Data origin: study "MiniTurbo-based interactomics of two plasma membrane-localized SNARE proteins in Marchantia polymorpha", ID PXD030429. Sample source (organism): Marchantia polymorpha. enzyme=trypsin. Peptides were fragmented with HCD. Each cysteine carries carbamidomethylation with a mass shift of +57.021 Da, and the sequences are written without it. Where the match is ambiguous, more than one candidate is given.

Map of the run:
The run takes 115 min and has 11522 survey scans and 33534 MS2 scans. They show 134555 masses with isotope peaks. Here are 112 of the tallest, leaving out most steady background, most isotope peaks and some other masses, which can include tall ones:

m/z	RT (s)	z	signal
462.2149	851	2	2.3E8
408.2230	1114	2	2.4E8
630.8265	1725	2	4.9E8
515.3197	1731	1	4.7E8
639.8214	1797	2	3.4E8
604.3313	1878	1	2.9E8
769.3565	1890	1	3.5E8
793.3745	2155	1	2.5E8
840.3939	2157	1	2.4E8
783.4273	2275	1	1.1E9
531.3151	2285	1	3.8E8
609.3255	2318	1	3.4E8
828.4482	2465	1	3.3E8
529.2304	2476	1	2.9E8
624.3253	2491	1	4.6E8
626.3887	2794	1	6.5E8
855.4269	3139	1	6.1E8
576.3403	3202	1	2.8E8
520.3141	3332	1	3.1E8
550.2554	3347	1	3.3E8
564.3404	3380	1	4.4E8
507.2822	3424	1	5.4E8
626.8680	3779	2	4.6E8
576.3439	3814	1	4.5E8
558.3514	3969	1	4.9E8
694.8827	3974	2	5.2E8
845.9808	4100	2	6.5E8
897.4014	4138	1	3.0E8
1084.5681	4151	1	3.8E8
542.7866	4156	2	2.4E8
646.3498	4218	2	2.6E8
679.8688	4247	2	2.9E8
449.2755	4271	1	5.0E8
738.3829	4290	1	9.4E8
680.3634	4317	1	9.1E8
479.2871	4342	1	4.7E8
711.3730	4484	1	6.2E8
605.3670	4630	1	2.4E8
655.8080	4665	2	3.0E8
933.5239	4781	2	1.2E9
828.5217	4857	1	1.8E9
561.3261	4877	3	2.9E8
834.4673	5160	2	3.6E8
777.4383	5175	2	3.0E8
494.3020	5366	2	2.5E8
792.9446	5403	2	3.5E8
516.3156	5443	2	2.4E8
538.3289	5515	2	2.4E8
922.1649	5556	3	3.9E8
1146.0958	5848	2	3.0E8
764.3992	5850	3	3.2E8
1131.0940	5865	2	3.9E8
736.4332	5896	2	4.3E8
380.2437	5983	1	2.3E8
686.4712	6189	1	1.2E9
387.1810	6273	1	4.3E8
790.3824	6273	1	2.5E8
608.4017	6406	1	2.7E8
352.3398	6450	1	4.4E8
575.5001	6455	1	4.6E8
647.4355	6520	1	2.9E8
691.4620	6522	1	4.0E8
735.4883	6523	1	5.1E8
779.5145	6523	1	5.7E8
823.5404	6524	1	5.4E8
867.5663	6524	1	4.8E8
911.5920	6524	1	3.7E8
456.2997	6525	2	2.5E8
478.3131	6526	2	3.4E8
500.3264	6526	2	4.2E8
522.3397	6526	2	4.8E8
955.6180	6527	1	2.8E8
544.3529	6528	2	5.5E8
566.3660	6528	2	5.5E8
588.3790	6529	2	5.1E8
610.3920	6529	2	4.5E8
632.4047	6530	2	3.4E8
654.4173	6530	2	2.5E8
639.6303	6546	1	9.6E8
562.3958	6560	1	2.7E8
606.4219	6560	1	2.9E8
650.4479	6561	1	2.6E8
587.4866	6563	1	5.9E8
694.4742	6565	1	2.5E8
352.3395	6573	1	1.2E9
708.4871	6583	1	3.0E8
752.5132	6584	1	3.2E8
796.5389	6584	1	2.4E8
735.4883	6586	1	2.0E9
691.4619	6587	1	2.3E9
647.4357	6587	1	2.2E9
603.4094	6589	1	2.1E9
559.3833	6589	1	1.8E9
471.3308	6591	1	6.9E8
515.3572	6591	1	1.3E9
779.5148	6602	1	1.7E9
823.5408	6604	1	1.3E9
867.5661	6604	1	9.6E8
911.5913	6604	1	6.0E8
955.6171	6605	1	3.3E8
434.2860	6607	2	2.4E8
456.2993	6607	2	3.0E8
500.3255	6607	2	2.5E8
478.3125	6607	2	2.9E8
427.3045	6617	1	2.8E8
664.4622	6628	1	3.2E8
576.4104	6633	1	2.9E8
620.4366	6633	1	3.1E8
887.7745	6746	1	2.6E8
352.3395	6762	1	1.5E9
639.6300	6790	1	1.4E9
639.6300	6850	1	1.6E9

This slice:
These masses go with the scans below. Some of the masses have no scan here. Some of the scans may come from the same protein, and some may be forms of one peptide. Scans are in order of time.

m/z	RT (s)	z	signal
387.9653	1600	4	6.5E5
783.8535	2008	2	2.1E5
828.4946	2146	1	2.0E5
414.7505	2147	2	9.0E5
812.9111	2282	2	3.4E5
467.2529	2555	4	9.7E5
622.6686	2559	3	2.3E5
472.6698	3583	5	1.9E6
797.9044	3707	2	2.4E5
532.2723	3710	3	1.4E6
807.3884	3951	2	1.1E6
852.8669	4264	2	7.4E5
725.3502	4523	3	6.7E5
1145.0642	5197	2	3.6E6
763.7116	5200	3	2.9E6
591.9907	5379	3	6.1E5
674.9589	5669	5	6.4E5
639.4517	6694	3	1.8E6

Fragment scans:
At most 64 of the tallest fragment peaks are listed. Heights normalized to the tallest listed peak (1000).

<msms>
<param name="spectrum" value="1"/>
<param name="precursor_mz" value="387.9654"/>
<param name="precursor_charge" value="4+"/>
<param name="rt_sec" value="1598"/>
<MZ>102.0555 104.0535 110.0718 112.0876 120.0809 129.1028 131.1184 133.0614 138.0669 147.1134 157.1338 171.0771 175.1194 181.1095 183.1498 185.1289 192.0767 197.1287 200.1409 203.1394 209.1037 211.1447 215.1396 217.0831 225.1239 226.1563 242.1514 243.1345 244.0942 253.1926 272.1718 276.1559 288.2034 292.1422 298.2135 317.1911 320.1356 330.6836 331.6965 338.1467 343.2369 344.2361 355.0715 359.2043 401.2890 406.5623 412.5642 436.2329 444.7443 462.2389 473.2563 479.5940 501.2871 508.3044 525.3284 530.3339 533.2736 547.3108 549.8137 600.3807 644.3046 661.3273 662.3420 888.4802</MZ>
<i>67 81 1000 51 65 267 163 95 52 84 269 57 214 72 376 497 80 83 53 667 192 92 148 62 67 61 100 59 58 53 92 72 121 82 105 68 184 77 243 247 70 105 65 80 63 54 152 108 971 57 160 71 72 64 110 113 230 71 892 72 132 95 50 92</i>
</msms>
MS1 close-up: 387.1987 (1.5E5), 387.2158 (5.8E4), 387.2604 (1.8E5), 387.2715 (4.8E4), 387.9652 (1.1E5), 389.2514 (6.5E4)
Call: IEAHPIPEHPRPR (near certain, 99%)
Peak annotations:
102.0555,immonium E
110.0718,immonium H
112.0876,immonium R-NH3
175.1194,y1
181.1095,internal AH-CO
183.1498,internal PI-CO
209.1037,internal AH
211.1447,internal PI
215.1396,a2
225.1239,b2-H2O
243.1345,b2
272.1718,y2
320.1356,internal EAH-H2O
331.6965,y5^2+
338.1467,internal EAH
412.5642,y10^3+
436.2329,y7-NH3^2+
444.7443,y7^2+
501.2871,y8^2+
508.3044,y4-NH3
525.3284,y4
549.8137,y9^2+
888.4802,y7

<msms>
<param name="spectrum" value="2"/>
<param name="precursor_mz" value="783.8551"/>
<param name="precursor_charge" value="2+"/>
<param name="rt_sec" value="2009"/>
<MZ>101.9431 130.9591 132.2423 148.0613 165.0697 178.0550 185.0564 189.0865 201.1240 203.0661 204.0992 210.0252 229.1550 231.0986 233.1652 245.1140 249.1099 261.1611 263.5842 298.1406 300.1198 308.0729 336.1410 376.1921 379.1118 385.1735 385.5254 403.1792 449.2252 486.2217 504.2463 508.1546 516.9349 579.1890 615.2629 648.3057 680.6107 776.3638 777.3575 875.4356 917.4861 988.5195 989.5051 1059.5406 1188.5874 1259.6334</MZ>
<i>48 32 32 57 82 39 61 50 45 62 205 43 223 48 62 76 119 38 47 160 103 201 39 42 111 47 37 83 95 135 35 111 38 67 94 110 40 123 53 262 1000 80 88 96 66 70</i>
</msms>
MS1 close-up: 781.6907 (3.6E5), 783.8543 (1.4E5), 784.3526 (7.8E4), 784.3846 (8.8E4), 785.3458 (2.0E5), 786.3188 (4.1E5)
Call: M(ox)CAEAIVQGSGNGTR (near certain, 99%)
Peak annotations:
308.0729,b2
379.1118,b3
504.2463,y5
508.1546,b4
579.1890,b5
648.3057,y7
776.3638,y8
875.4356,y9
988.5195,y10
1059.5406,y11
1188.5874,y12
1259.6334,y13

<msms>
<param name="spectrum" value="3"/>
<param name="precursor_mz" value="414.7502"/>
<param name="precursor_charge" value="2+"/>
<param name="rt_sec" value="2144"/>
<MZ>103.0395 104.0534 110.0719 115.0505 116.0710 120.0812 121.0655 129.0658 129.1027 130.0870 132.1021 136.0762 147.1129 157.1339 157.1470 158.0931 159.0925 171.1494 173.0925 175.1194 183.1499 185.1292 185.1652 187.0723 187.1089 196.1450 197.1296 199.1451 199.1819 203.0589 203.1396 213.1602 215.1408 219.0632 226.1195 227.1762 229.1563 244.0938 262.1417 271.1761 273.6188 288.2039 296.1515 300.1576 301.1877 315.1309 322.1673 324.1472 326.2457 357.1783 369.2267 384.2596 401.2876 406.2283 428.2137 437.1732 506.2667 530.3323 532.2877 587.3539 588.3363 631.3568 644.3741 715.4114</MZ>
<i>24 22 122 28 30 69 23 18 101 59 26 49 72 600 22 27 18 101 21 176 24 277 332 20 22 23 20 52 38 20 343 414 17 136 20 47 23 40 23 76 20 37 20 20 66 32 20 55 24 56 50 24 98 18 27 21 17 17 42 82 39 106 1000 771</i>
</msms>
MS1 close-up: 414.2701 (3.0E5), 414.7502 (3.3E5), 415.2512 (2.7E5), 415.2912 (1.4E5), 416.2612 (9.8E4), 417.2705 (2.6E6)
Call: IAGGEIIR (near certain, 99%)
Peak annotations:
115.0505,internal GG
129.0658,internal AG
157.1339,a2
158.0931,y1-NH3
175.1194,y1
185.1292,b2
187.0723,internal GE
199.1819,internal II-CO
227.1762,internal II
244.0938,internal GGE
271.1761,y2-NH3
288.2039,y2
300.1576,internal GEI
315.1309,internal AGGE
357.1783,internal GGEI
384.2596,y3-NH3
401.2876,y3
428.2137,b5
530.3323,y4
587.3539,y5
644.3741,y6
715.4114,y7

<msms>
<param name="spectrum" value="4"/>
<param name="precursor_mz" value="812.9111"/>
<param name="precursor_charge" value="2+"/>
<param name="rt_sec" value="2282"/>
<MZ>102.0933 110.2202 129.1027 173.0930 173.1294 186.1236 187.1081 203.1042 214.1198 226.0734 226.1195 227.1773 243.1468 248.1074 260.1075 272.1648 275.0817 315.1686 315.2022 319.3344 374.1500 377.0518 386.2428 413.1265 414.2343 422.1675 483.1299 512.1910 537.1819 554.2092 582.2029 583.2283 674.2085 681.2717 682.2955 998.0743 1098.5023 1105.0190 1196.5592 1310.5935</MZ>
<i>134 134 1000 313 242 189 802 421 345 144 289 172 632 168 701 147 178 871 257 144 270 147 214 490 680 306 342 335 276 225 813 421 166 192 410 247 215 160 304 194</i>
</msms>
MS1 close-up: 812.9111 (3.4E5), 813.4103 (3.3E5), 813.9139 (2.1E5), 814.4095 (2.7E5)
Call: CDHVAVGTGTVVNKPA (very likely, 90%)
Peak annotations:
187.1081,y2
315.2022,y3
413.1265,b3
414.2343,internal TVVN
512.1910,b4
583.2283,b5
682.2955,b6
1196.5592,b12
1310.5935,b13

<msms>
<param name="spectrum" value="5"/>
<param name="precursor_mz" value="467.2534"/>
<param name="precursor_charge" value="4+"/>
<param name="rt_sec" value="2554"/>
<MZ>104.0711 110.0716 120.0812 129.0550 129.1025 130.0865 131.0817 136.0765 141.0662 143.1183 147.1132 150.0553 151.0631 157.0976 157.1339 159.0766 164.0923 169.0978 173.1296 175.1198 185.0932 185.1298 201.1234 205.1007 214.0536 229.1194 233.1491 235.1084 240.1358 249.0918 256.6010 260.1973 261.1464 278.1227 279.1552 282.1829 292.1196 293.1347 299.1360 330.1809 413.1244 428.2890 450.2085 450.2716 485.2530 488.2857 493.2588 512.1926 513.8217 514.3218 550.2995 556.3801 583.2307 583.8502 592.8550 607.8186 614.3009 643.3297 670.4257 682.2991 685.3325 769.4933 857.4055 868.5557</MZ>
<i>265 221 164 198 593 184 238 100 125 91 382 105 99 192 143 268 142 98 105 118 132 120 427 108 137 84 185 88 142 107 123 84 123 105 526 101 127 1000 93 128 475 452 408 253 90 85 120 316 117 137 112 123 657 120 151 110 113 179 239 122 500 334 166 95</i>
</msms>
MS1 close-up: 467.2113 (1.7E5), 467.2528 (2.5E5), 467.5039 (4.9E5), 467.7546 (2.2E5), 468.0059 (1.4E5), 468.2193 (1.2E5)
Compared with scan 4, this peptide measures about 241.18 Da heavier. Recurring here: that scan's b3, b4, b5 and b6. Moved by the same mass: scan 4's y2 to 428.2890 (y4 here), y3 to 556.3801 (y5 here).
Call: CDHVAVGTGTVVNKPAIK (near certain, 99%)
Peak annotations:
110.0716,immonium H
129.1025,y1-H2O
130.0865,y1-NH3
147.1132,y1
256.6010,b4^2+
260.1973,y2
282.1829,internal PAI
292.1196,b5^2+
413.1244,b3
428.2890,y4
512.1926,b4
513.8217,y10^2+
514.3218,y10^2+ isotope
556.3801,y5
583.2307,b5
583.8502,y12-H2O^2+
592.8550,y12^2+
670.4257,y6
682.2991,b6
769.4933,y7
868.5557,y8

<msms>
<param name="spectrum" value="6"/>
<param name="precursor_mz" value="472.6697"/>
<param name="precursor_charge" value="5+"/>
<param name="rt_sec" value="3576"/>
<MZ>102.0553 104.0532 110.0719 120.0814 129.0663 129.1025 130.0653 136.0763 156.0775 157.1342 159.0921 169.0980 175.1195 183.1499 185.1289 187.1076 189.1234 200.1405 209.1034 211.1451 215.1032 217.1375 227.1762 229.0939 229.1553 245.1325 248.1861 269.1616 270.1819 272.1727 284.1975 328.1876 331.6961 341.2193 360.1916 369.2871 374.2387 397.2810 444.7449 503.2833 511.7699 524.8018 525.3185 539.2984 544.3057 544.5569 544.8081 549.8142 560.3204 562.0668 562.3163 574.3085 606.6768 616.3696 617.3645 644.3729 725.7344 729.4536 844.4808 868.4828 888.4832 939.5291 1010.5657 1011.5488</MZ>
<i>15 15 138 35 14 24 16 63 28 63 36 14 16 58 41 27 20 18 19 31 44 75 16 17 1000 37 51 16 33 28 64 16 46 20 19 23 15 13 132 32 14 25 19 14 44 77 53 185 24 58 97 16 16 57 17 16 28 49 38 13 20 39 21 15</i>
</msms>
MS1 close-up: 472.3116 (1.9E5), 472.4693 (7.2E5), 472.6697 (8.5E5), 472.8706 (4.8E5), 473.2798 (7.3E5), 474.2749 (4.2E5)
Call: IAGGEIIRIEAHPIPEHPRPR via the M+1 peak (near certain, 99%)
Peak annotations:
102.0553,immonium E
110.0719,immonium H
157.1342,a2
175.1195,y1
185.1289,b2
272.1727,y2
331.6961,y5^2+
444.7449,y7^2+
549.8142,y9^2+
606.6768,y15^3+
644.3729,y16^3+
888.4832,y7

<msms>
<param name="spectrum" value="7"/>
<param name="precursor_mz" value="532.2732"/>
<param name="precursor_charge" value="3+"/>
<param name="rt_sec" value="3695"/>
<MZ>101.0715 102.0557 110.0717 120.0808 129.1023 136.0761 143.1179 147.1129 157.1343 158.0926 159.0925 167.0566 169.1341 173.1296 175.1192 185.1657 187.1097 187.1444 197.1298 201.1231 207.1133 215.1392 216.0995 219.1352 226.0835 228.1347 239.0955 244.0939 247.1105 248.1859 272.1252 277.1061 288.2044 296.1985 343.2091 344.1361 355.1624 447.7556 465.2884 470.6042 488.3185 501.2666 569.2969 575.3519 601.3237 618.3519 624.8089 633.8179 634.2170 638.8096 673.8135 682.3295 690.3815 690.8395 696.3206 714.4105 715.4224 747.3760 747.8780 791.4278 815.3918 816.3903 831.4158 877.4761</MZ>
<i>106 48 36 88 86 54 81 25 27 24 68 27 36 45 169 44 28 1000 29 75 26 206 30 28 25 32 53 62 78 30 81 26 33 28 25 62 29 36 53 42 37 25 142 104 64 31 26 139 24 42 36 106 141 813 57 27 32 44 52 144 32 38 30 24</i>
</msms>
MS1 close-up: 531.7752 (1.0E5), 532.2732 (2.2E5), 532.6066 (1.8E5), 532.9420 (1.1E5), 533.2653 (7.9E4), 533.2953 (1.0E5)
Call: TLNENEYIGMVRR (near certain, 99%)
Peak annotations:
102.0557,immonium E
136.0761,immonium Y
158.0926,y1-NH3
175.1192,y1
187.1444,a2
197.1298,b2-H2O
215.1392,b2
216.0995,internal NE-CO
226.0835,internal NE-H2O
228.1347,internal LN
244.0939,internal NE
447.7556,y7^2+
569.2969,y9^2+
601.3237,y5-NH3
618.3519,y5
624.8089,y10-H2O^2+
633.8179,y10^2+
682.3295,y11-NH3^2+
690.8395,y11^2+
714.4105,y6-NH3
747.3760,y12^2+
747.8780,y12^2+ isotope
877.4761,y7-NH3

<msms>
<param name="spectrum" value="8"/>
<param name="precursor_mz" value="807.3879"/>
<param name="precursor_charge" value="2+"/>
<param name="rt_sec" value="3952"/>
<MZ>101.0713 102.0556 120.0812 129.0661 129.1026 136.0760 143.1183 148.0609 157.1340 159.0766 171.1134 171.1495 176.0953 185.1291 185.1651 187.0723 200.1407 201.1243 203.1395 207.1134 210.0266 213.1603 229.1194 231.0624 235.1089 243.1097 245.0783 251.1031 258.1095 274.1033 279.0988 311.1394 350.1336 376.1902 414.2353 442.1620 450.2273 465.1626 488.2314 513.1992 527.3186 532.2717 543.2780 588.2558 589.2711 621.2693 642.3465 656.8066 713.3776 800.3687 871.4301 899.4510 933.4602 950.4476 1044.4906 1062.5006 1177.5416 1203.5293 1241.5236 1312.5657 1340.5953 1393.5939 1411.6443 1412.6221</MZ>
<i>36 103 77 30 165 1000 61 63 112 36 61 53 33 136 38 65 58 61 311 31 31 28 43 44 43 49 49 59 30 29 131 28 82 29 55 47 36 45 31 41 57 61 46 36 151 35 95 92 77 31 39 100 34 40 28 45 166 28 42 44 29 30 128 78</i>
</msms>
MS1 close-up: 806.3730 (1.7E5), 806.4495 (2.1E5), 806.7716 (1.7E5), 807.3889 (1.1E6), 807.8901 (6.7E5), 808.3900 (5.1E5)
Call: VAKDIDAGEYDYAIA (near certain, 99%)
Peak annotations:
101.0713,internal AG-CO
102.0556,immonium E
129.0661,internal AG
136.0760,immonium Y
143.1183,a2
159.0766,internal DA-CO
171.1134,b2
185.1291,y2-H2O
187.0723,internal DA
200.1407,internal AK
201.1243,internal DI-CO
203.1395,y2
207.1134,internal YA-CO
229.1194,internal DI
235.1089,internal YA
251.1031,internal YD-CO
258.1095,internal AGE
279.0988,internal YD
350.1336,internal GEY
414.2353,b4
442.1620,internal YDY
450.2273,b9^2+
465.1626,internal GEYD
513.1992,internal YDYA
527.3186,b5
589.2711,b11^2+
642.3465,b6
713.3776,b7
899.4510,b9
1044.4906,b10-H2O
1062.5006,b10
1177.5416,b11
1340.5953,b12
1411.6443,b13

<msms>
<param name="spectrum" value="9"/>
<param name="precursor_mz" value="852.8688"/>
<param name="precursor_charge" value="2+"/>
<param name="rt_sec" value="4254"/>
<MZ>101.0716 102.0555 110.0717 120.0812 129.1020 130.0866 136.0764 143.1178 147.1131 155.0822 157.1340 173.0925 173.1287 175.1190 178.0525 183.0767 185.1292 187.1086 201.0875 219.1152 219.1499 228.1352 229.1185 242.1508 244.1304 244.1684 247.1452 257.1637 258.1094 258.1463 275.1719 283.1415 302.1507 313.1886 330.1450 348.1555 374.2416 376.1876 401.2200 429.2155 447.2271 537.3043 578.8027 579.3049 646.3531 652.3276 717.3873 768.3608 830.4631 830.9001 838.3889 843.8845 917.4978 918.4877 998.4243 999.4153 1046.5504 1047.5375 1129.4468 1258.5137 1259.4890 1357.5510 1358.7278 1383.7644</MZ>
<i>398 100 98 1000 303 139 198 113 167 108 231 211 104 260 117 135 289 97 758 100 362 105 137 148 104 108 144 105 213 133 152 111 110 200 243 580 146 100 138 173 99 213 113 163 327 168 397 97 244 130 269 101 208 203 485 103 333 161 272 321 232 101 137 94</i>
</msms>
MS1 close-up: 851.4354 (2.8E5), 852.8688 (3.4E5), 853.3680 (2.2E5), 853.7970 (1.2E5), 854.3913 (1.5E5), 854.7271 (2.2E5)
Call: EAFVEMCADDYVQK (near certain, 99%)
Peak annotations:
101.0716,immonium Q
102.0555,a1
120.0812,immonium F
129.1020,y1-H2O
130.0866,y1-NH3
136.0764,immonium Y
147.1131,y1
173.0925,a2
183.0767,b2-H2O
201.0875,b2
219.1152,internal AF
219.1499,internal FV-CO
228.1352,internal VQ
229.1185,internal VE
247.1452,internal FV
257.1637,y2-H2O
258.1463,y2-NH3
275.1719,y2
330.1450,b3-H2O
348.1555,b3
374.2416,y3
376.1876,internal FVE
429.2155,b4-H2O
447.2271,b4
537.3043,y4
652.3276,y5
838.3889,y7
998.4243,y8
1258.5137,y10

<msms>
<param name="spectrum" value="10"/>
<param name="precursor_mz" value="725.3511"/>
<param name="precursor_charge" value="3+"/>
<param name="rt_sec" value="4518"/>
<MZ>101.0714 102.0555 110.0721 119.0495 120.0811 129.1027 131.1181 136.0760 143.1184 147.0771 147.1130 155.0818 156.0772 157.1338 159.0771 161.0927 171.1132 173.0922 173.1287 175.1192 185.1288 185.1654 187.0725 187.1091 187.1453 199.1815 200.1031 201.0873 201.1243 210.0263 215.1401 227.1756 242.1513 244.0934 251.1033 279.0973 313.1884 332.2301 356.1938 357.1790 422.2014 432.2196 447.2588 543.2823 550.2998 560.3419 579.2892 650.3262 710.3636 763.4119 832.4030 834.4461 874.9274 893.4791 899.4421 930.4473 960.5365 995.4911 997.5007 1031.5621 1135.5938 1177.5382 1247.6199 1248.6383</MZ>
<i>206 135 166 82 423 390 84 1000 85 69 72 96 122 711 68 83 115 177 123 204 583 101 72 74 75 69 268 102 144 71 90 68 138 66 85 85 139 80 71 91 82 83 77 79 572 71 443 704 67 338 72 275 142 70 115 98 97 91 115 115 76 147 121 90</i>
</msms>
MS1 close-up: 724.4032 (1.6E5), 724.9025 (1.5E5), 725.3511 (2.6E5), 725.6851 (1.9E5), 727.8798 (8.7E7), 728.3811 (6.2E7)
Compared with scan 8, this peptide measures about 560.27 Da heavier. The peaks in common include that scan's b2, b9 and b11. Shifted by that mass: that scan's y2 to 763.4119 (y6 here).
Call: VAKDIDAGEYDYAIAFQER (near certain, 99%)
Peak annotations:
101.0714,immonium Q
102.0555,immonium E
120.0811,immonium F
136.0760,immonium Y
143.1184,a2
171.1132,b2
175.1192,y1
244.0934,internal DAG
357.1790,internal IDAG
432.2196,y3
579.2892,y4
650.3262,y5
763.4119,y6
834.4461,y7
899.4421,b9
997.5007,y8
1177.5382,b11

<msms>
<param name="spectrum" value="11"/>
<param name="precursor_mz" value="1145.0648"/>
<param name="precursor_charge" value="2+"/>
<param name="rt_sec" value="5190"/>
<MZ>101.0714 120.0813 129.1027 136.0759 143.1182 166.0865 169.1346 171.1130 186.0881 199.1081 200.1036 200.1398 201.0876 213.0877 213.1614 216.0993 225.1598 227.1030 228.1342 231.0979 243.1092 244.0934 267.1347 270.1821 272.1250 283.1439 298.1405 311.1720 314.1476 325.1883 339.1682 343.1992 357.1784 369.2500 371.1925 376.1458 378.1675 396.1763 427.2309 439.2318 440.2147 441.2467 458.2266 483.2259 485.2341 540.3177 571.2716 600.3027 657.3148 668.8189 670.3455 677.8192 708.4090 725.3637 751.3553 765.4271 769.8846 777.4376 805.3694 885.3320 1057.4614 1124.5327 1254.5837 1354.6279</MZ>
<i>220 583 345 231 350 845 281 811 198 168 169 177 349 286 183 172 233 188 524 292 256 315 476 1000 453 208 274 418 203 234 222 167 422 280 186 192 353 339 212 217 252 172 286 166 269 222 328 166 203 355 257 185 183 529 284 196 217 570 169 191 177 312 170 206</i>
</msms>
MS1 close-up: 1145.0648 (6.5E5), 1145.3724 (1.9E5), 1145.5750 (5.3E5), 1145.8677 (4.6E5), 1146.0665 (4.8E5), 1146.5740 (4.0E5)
Call: VAVVGGGPAGGCAAETLAQGGIETF (near certain, 99%)
Peak annotations:
101.0714,immonium Q
120.0813,immonium F
143.1182,a2
166.0865,y1
171.1130,b2
186.0881,internal AGG
228.1342,internal GGI
243.1092,internal QGG
267.1347,y2
270.1821,b3
272.1250,internal AAE
314.1476,internal AQGG
357.1784,internal GGIE
369.2500,b4
378.1675,y3-H2O
396.1763,y3
540.3177,b7
708.4090,b9
751.3553,y7
765.4271,b10
805.3694,y8-NH3
1354.6279,b16

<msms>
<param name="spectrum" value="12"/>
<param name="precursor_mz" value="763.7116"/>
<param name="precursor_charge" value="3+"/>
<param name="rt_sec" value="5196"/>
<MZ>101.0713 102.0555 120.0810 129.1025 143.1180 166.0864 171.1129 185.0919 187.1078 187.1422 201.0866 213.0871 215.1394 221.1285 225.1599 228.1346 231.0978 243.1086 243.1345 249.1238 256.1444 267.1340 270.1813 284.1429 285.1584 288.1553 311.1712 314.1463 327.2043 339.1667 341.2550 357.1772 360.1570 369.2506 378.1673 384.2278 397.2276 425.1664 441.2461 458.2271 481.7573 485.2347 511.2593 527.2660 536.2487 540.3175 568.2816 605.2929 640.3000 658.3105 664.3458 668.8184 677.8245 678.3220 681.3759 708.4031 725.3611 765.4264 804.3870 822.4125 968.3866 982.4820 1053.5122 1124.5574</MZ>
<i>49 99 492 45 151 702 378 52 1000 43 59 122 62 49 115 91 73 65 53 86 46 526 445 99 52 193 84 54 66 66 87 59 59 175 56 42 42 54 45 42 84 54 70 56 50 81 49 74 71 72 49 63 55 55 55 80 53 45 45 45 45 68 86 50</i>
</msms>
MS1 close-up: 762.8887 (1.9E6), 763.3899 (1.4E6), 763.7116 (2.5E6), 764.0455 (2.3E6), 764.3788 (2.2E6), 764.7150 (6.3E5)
Same neutral mass as scan 11, in a different charge state and at about the same time. The peaks in common include scan 11's b2, b3, b4, b7, b9, b10, y1 and y2.
Call: VAVVGGGPAGGCAAETLAQGGIETF (near certain, 99%)
Peak annotations:
101.0713,immonium Q
102.0555,immonium E
120.0810,immonium F
143.1180,a2
166.0864,y1
171.1129,b2
187.1422,internal TL-CO
201.0866,internal AE
213.0871,internal ET-H2O
215.1394,internal TL
228.1346,internal GGI
231.0978,internal ET
243.1086,internal QGG
243.1345,internal IE
249.1238,y2-H2O
267.1340,y2
270.1813,b3
314.1463,internal AQGG
327.2043,internal AVVG
341.2550,a4
357.1772,internal GGIE
369.2506,b4
378.1673,y3-H2O
540.3175,b7
605.2929,y6-H2O
708.4031,b9
765.4264,b10
804.3870,y8-H2O
982.4820,b12
1053.5122,b13
1124.5574,b14

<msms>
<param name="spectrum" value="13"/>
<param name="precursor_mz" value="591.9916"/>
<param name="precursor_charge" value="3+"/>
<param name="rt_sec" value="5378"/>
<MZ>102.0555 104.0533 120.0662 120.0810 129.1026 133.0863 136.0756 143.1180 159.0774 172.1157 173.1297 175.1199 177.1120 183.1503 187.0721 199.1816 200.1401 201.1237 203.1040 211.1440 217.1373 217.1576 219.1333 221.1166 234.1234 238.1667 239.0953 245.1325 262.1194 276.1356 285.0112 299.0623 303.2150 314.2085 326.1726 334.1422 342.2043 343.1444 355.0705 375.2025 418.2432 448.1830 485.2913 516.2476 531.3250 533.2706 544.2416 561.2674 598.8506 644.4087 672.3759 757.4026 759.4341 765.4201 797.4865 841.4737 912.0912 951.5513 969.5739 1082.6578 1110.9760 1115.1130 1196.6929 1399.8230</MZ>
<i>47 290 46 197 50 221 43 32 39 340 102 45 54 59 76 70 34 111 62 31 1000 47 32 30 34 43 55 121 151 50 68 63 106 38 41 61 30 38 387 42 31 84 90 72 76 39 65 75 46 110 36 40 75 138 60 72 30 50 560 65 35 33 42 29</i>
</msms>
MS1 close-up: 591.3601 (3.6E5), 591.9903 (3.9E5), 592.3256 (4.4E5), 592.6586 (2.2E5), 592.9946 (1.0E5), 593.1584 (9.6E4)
Call: MIGEFNLPLDIIDRK (near certain, 99%)
Peak annotations:
102.0555,immonium E
104.0533,immonium M
120.0810,immonium F
129.1026,y1-H2O
159.0774,internal GE-CO
183.1503,internal LP-CO
187.0721,internal GE
211.1440,internal LP
217.1373,a2
234.1234,internal FN-CO
245.1325,b2
262.1194,internal FN
303.2150,y2
326.1726,internal PLD
334.1422,internal GEF
342.2043,internal LDI
375.2025,internal FNL
418.2432,y3
448.1830,internal GEFN
485.2913,y8^2+
531.3250,y4
598.8506,y10^2+
644.4087,y5
759.4341,y6
765.4201,y13^2+
951.5513,y8-H2O
969.5739,y8
1082.6578,y9
1196.6929,y10

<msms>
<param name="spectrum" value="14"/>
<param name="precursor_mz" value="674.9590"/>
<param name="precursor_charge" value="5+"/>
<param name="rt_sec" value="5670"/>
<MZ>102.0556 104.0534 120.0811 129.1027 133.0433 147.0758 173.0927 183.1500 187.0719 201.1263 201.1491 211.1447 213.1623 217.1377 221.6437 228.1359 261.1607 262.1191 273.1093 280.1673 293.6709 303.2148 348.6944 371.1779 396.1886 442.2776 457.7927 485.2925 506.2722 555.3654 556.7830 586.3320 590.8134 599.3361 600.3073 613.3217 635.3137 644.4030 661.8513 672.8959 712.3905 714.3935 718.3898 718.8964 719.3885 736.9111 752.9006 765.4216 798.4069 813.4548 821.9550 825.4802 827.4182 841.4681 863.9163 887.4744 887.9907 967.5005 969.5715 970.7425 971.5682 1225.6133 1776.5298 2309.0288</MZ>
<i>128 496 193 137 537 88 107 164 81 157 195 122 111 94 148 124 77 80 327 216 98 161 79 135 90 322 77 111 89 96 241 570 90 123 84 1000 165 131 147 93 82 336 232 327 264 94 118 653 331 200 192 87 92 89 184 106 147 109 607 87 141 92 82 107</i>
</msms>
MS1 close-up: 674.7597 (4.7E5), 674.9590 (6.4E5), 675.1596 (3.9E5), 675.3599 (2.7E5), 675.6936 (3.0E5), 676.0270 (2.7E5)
Call: KLDNAKPCGGAIPLCMIGEFNLPLDIIDRK via the M+2 peak (very likely, 90%)
Peak annotations:
102.0556,immonium E
104.0534,immonium M
120.0811,immonium F
129.1027,y1-H2O
133.0433,immonium C(cam)
183.1500,internal IP-CO
187.0719,internal GE
211.1447,internal IP
228.1359,internal NL
262.1191,internal FN
303.2148,y2
371.1779,internal PLC
485.2925,y8^2+
556.7830,b11^2+
613.3217,b12^2+
644.4030,y5
661.8513,b13^2+
718.3898,b14^2+
718.8964,b14^2+ isotope
736.9111,y12^2+
765.4216,y13^2+
798.4069,b15^2+
813.4548,y14-NH3^2+
821.9550,y14^2+
863.9163,b16^2+
887.4744,y15^2+
967.5005,y16^2+
969.5715,y8
1225.6133,b12

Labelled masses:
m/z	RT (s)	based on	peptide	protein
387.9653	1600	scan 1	IEAHPIPEHPRPR	Geranylgeranyl diphosphate reductase, chloroplastic (A0AAF6BBV5)
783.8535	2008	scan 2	M(ox)CAEAIVQGSGNGTR	Geranylgeranyl diphosphate reductase, chloroplastic (A0AAF6BBV5)
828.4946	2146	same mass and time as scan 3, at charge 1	IAGGEIIR	Geranylgeranyl diphosphate reductase, chloroplastic (A0AAF6BBV5)
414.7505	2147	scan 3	IAGGEIIR	Geranylgeranyl diphosphate reductase, chloroplastic (A0AAF6BBV5)
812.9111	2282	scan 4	CDHVAVGTGTVVNKPA	Geranylgeranyl diphosphate reductase, chloroplastic (A0AAF6BBV5)
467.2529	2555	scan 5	CDHVAVGTGTVVNKPAIK	Geranylgeranyl diphosphate reductase, chloroplastic (A0AAF6BBV5)
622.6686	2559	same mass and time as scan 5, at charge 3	CDHVAVGTGTVVNKPAIK	Geranylgeranyl diphosphate reductase, chloroplastic (A0AAF6BBV5)
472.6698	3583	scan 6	IAGGEIIRIEAHPIPEHPRPR via the M+1 peak	Geranylgeranyl diphosphate reductase, chloroplastic (A0AAF6BBV5)
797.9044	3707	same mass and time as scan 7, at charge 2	TLNENEYIGMVRR	Geranylgeranyl diphosphate reductase, chloroplastic (A0AAF6BBV5)
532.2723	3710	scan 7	TLNENEYIGMVRR	Geranylgeranyl diphosphate reductase, chloroplastic (A0AAF6BBV5)
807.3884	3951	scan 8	VAKDIDAGEYDYAIA	Geranylgeranyl diphosphate reductase, chloroplastic (A0AAF6BBV5)
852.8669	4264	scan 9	EAFVEMCADDYVQK	Geranylgeranyl diphosphate reductase, chloroplastic (A0AAF6BBV5)
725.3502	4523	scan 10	VAKDIDAGEYDYAIAFQER	Geranylgeranyl diphosphate reductase, chloroplastic (A0AAF6BBV5)
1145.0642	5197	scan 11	VAVVGGGPAGGCAAETLAQGGIETF	Geranylgeranyl diphosphate reductase, chloroplastic (A0AAF6BBV5)
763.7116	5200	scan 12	VAVVGGGPAGGCAAETLAQGGIETF	Geranylgeranyl diphosphate reductase, chloroplastic (A0AAF6BBV5)
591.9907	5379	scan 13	MIGEFNLPLDIIDRK	Geranylgeranyl diphosphate reductase, chloroplastic (A0AAF6BBV5)
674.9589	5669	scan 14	KLDNAKPCGGAIPLCMIGEFNLPLDIIDRK via the M+2 peak	Geranylgeranyl diphosphate reductase, chloroplastic (A0AAF6BBV5)
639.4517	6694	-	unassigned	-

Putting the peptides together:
- Scans 1, 2, 3, 4, 5, 6, 7, 8, 9, 10, 11, 12, 13 and 14: 13 peptides of Geranylgeranyl diphosphate reductase, chloroplastic (Mp_4g20130, A0AAF6BBV5). These scans cover residues 119-143, 148-177, 196-208, 278-296, 331-348, 362-382, 415-429 and 469-482 of its 527 residues.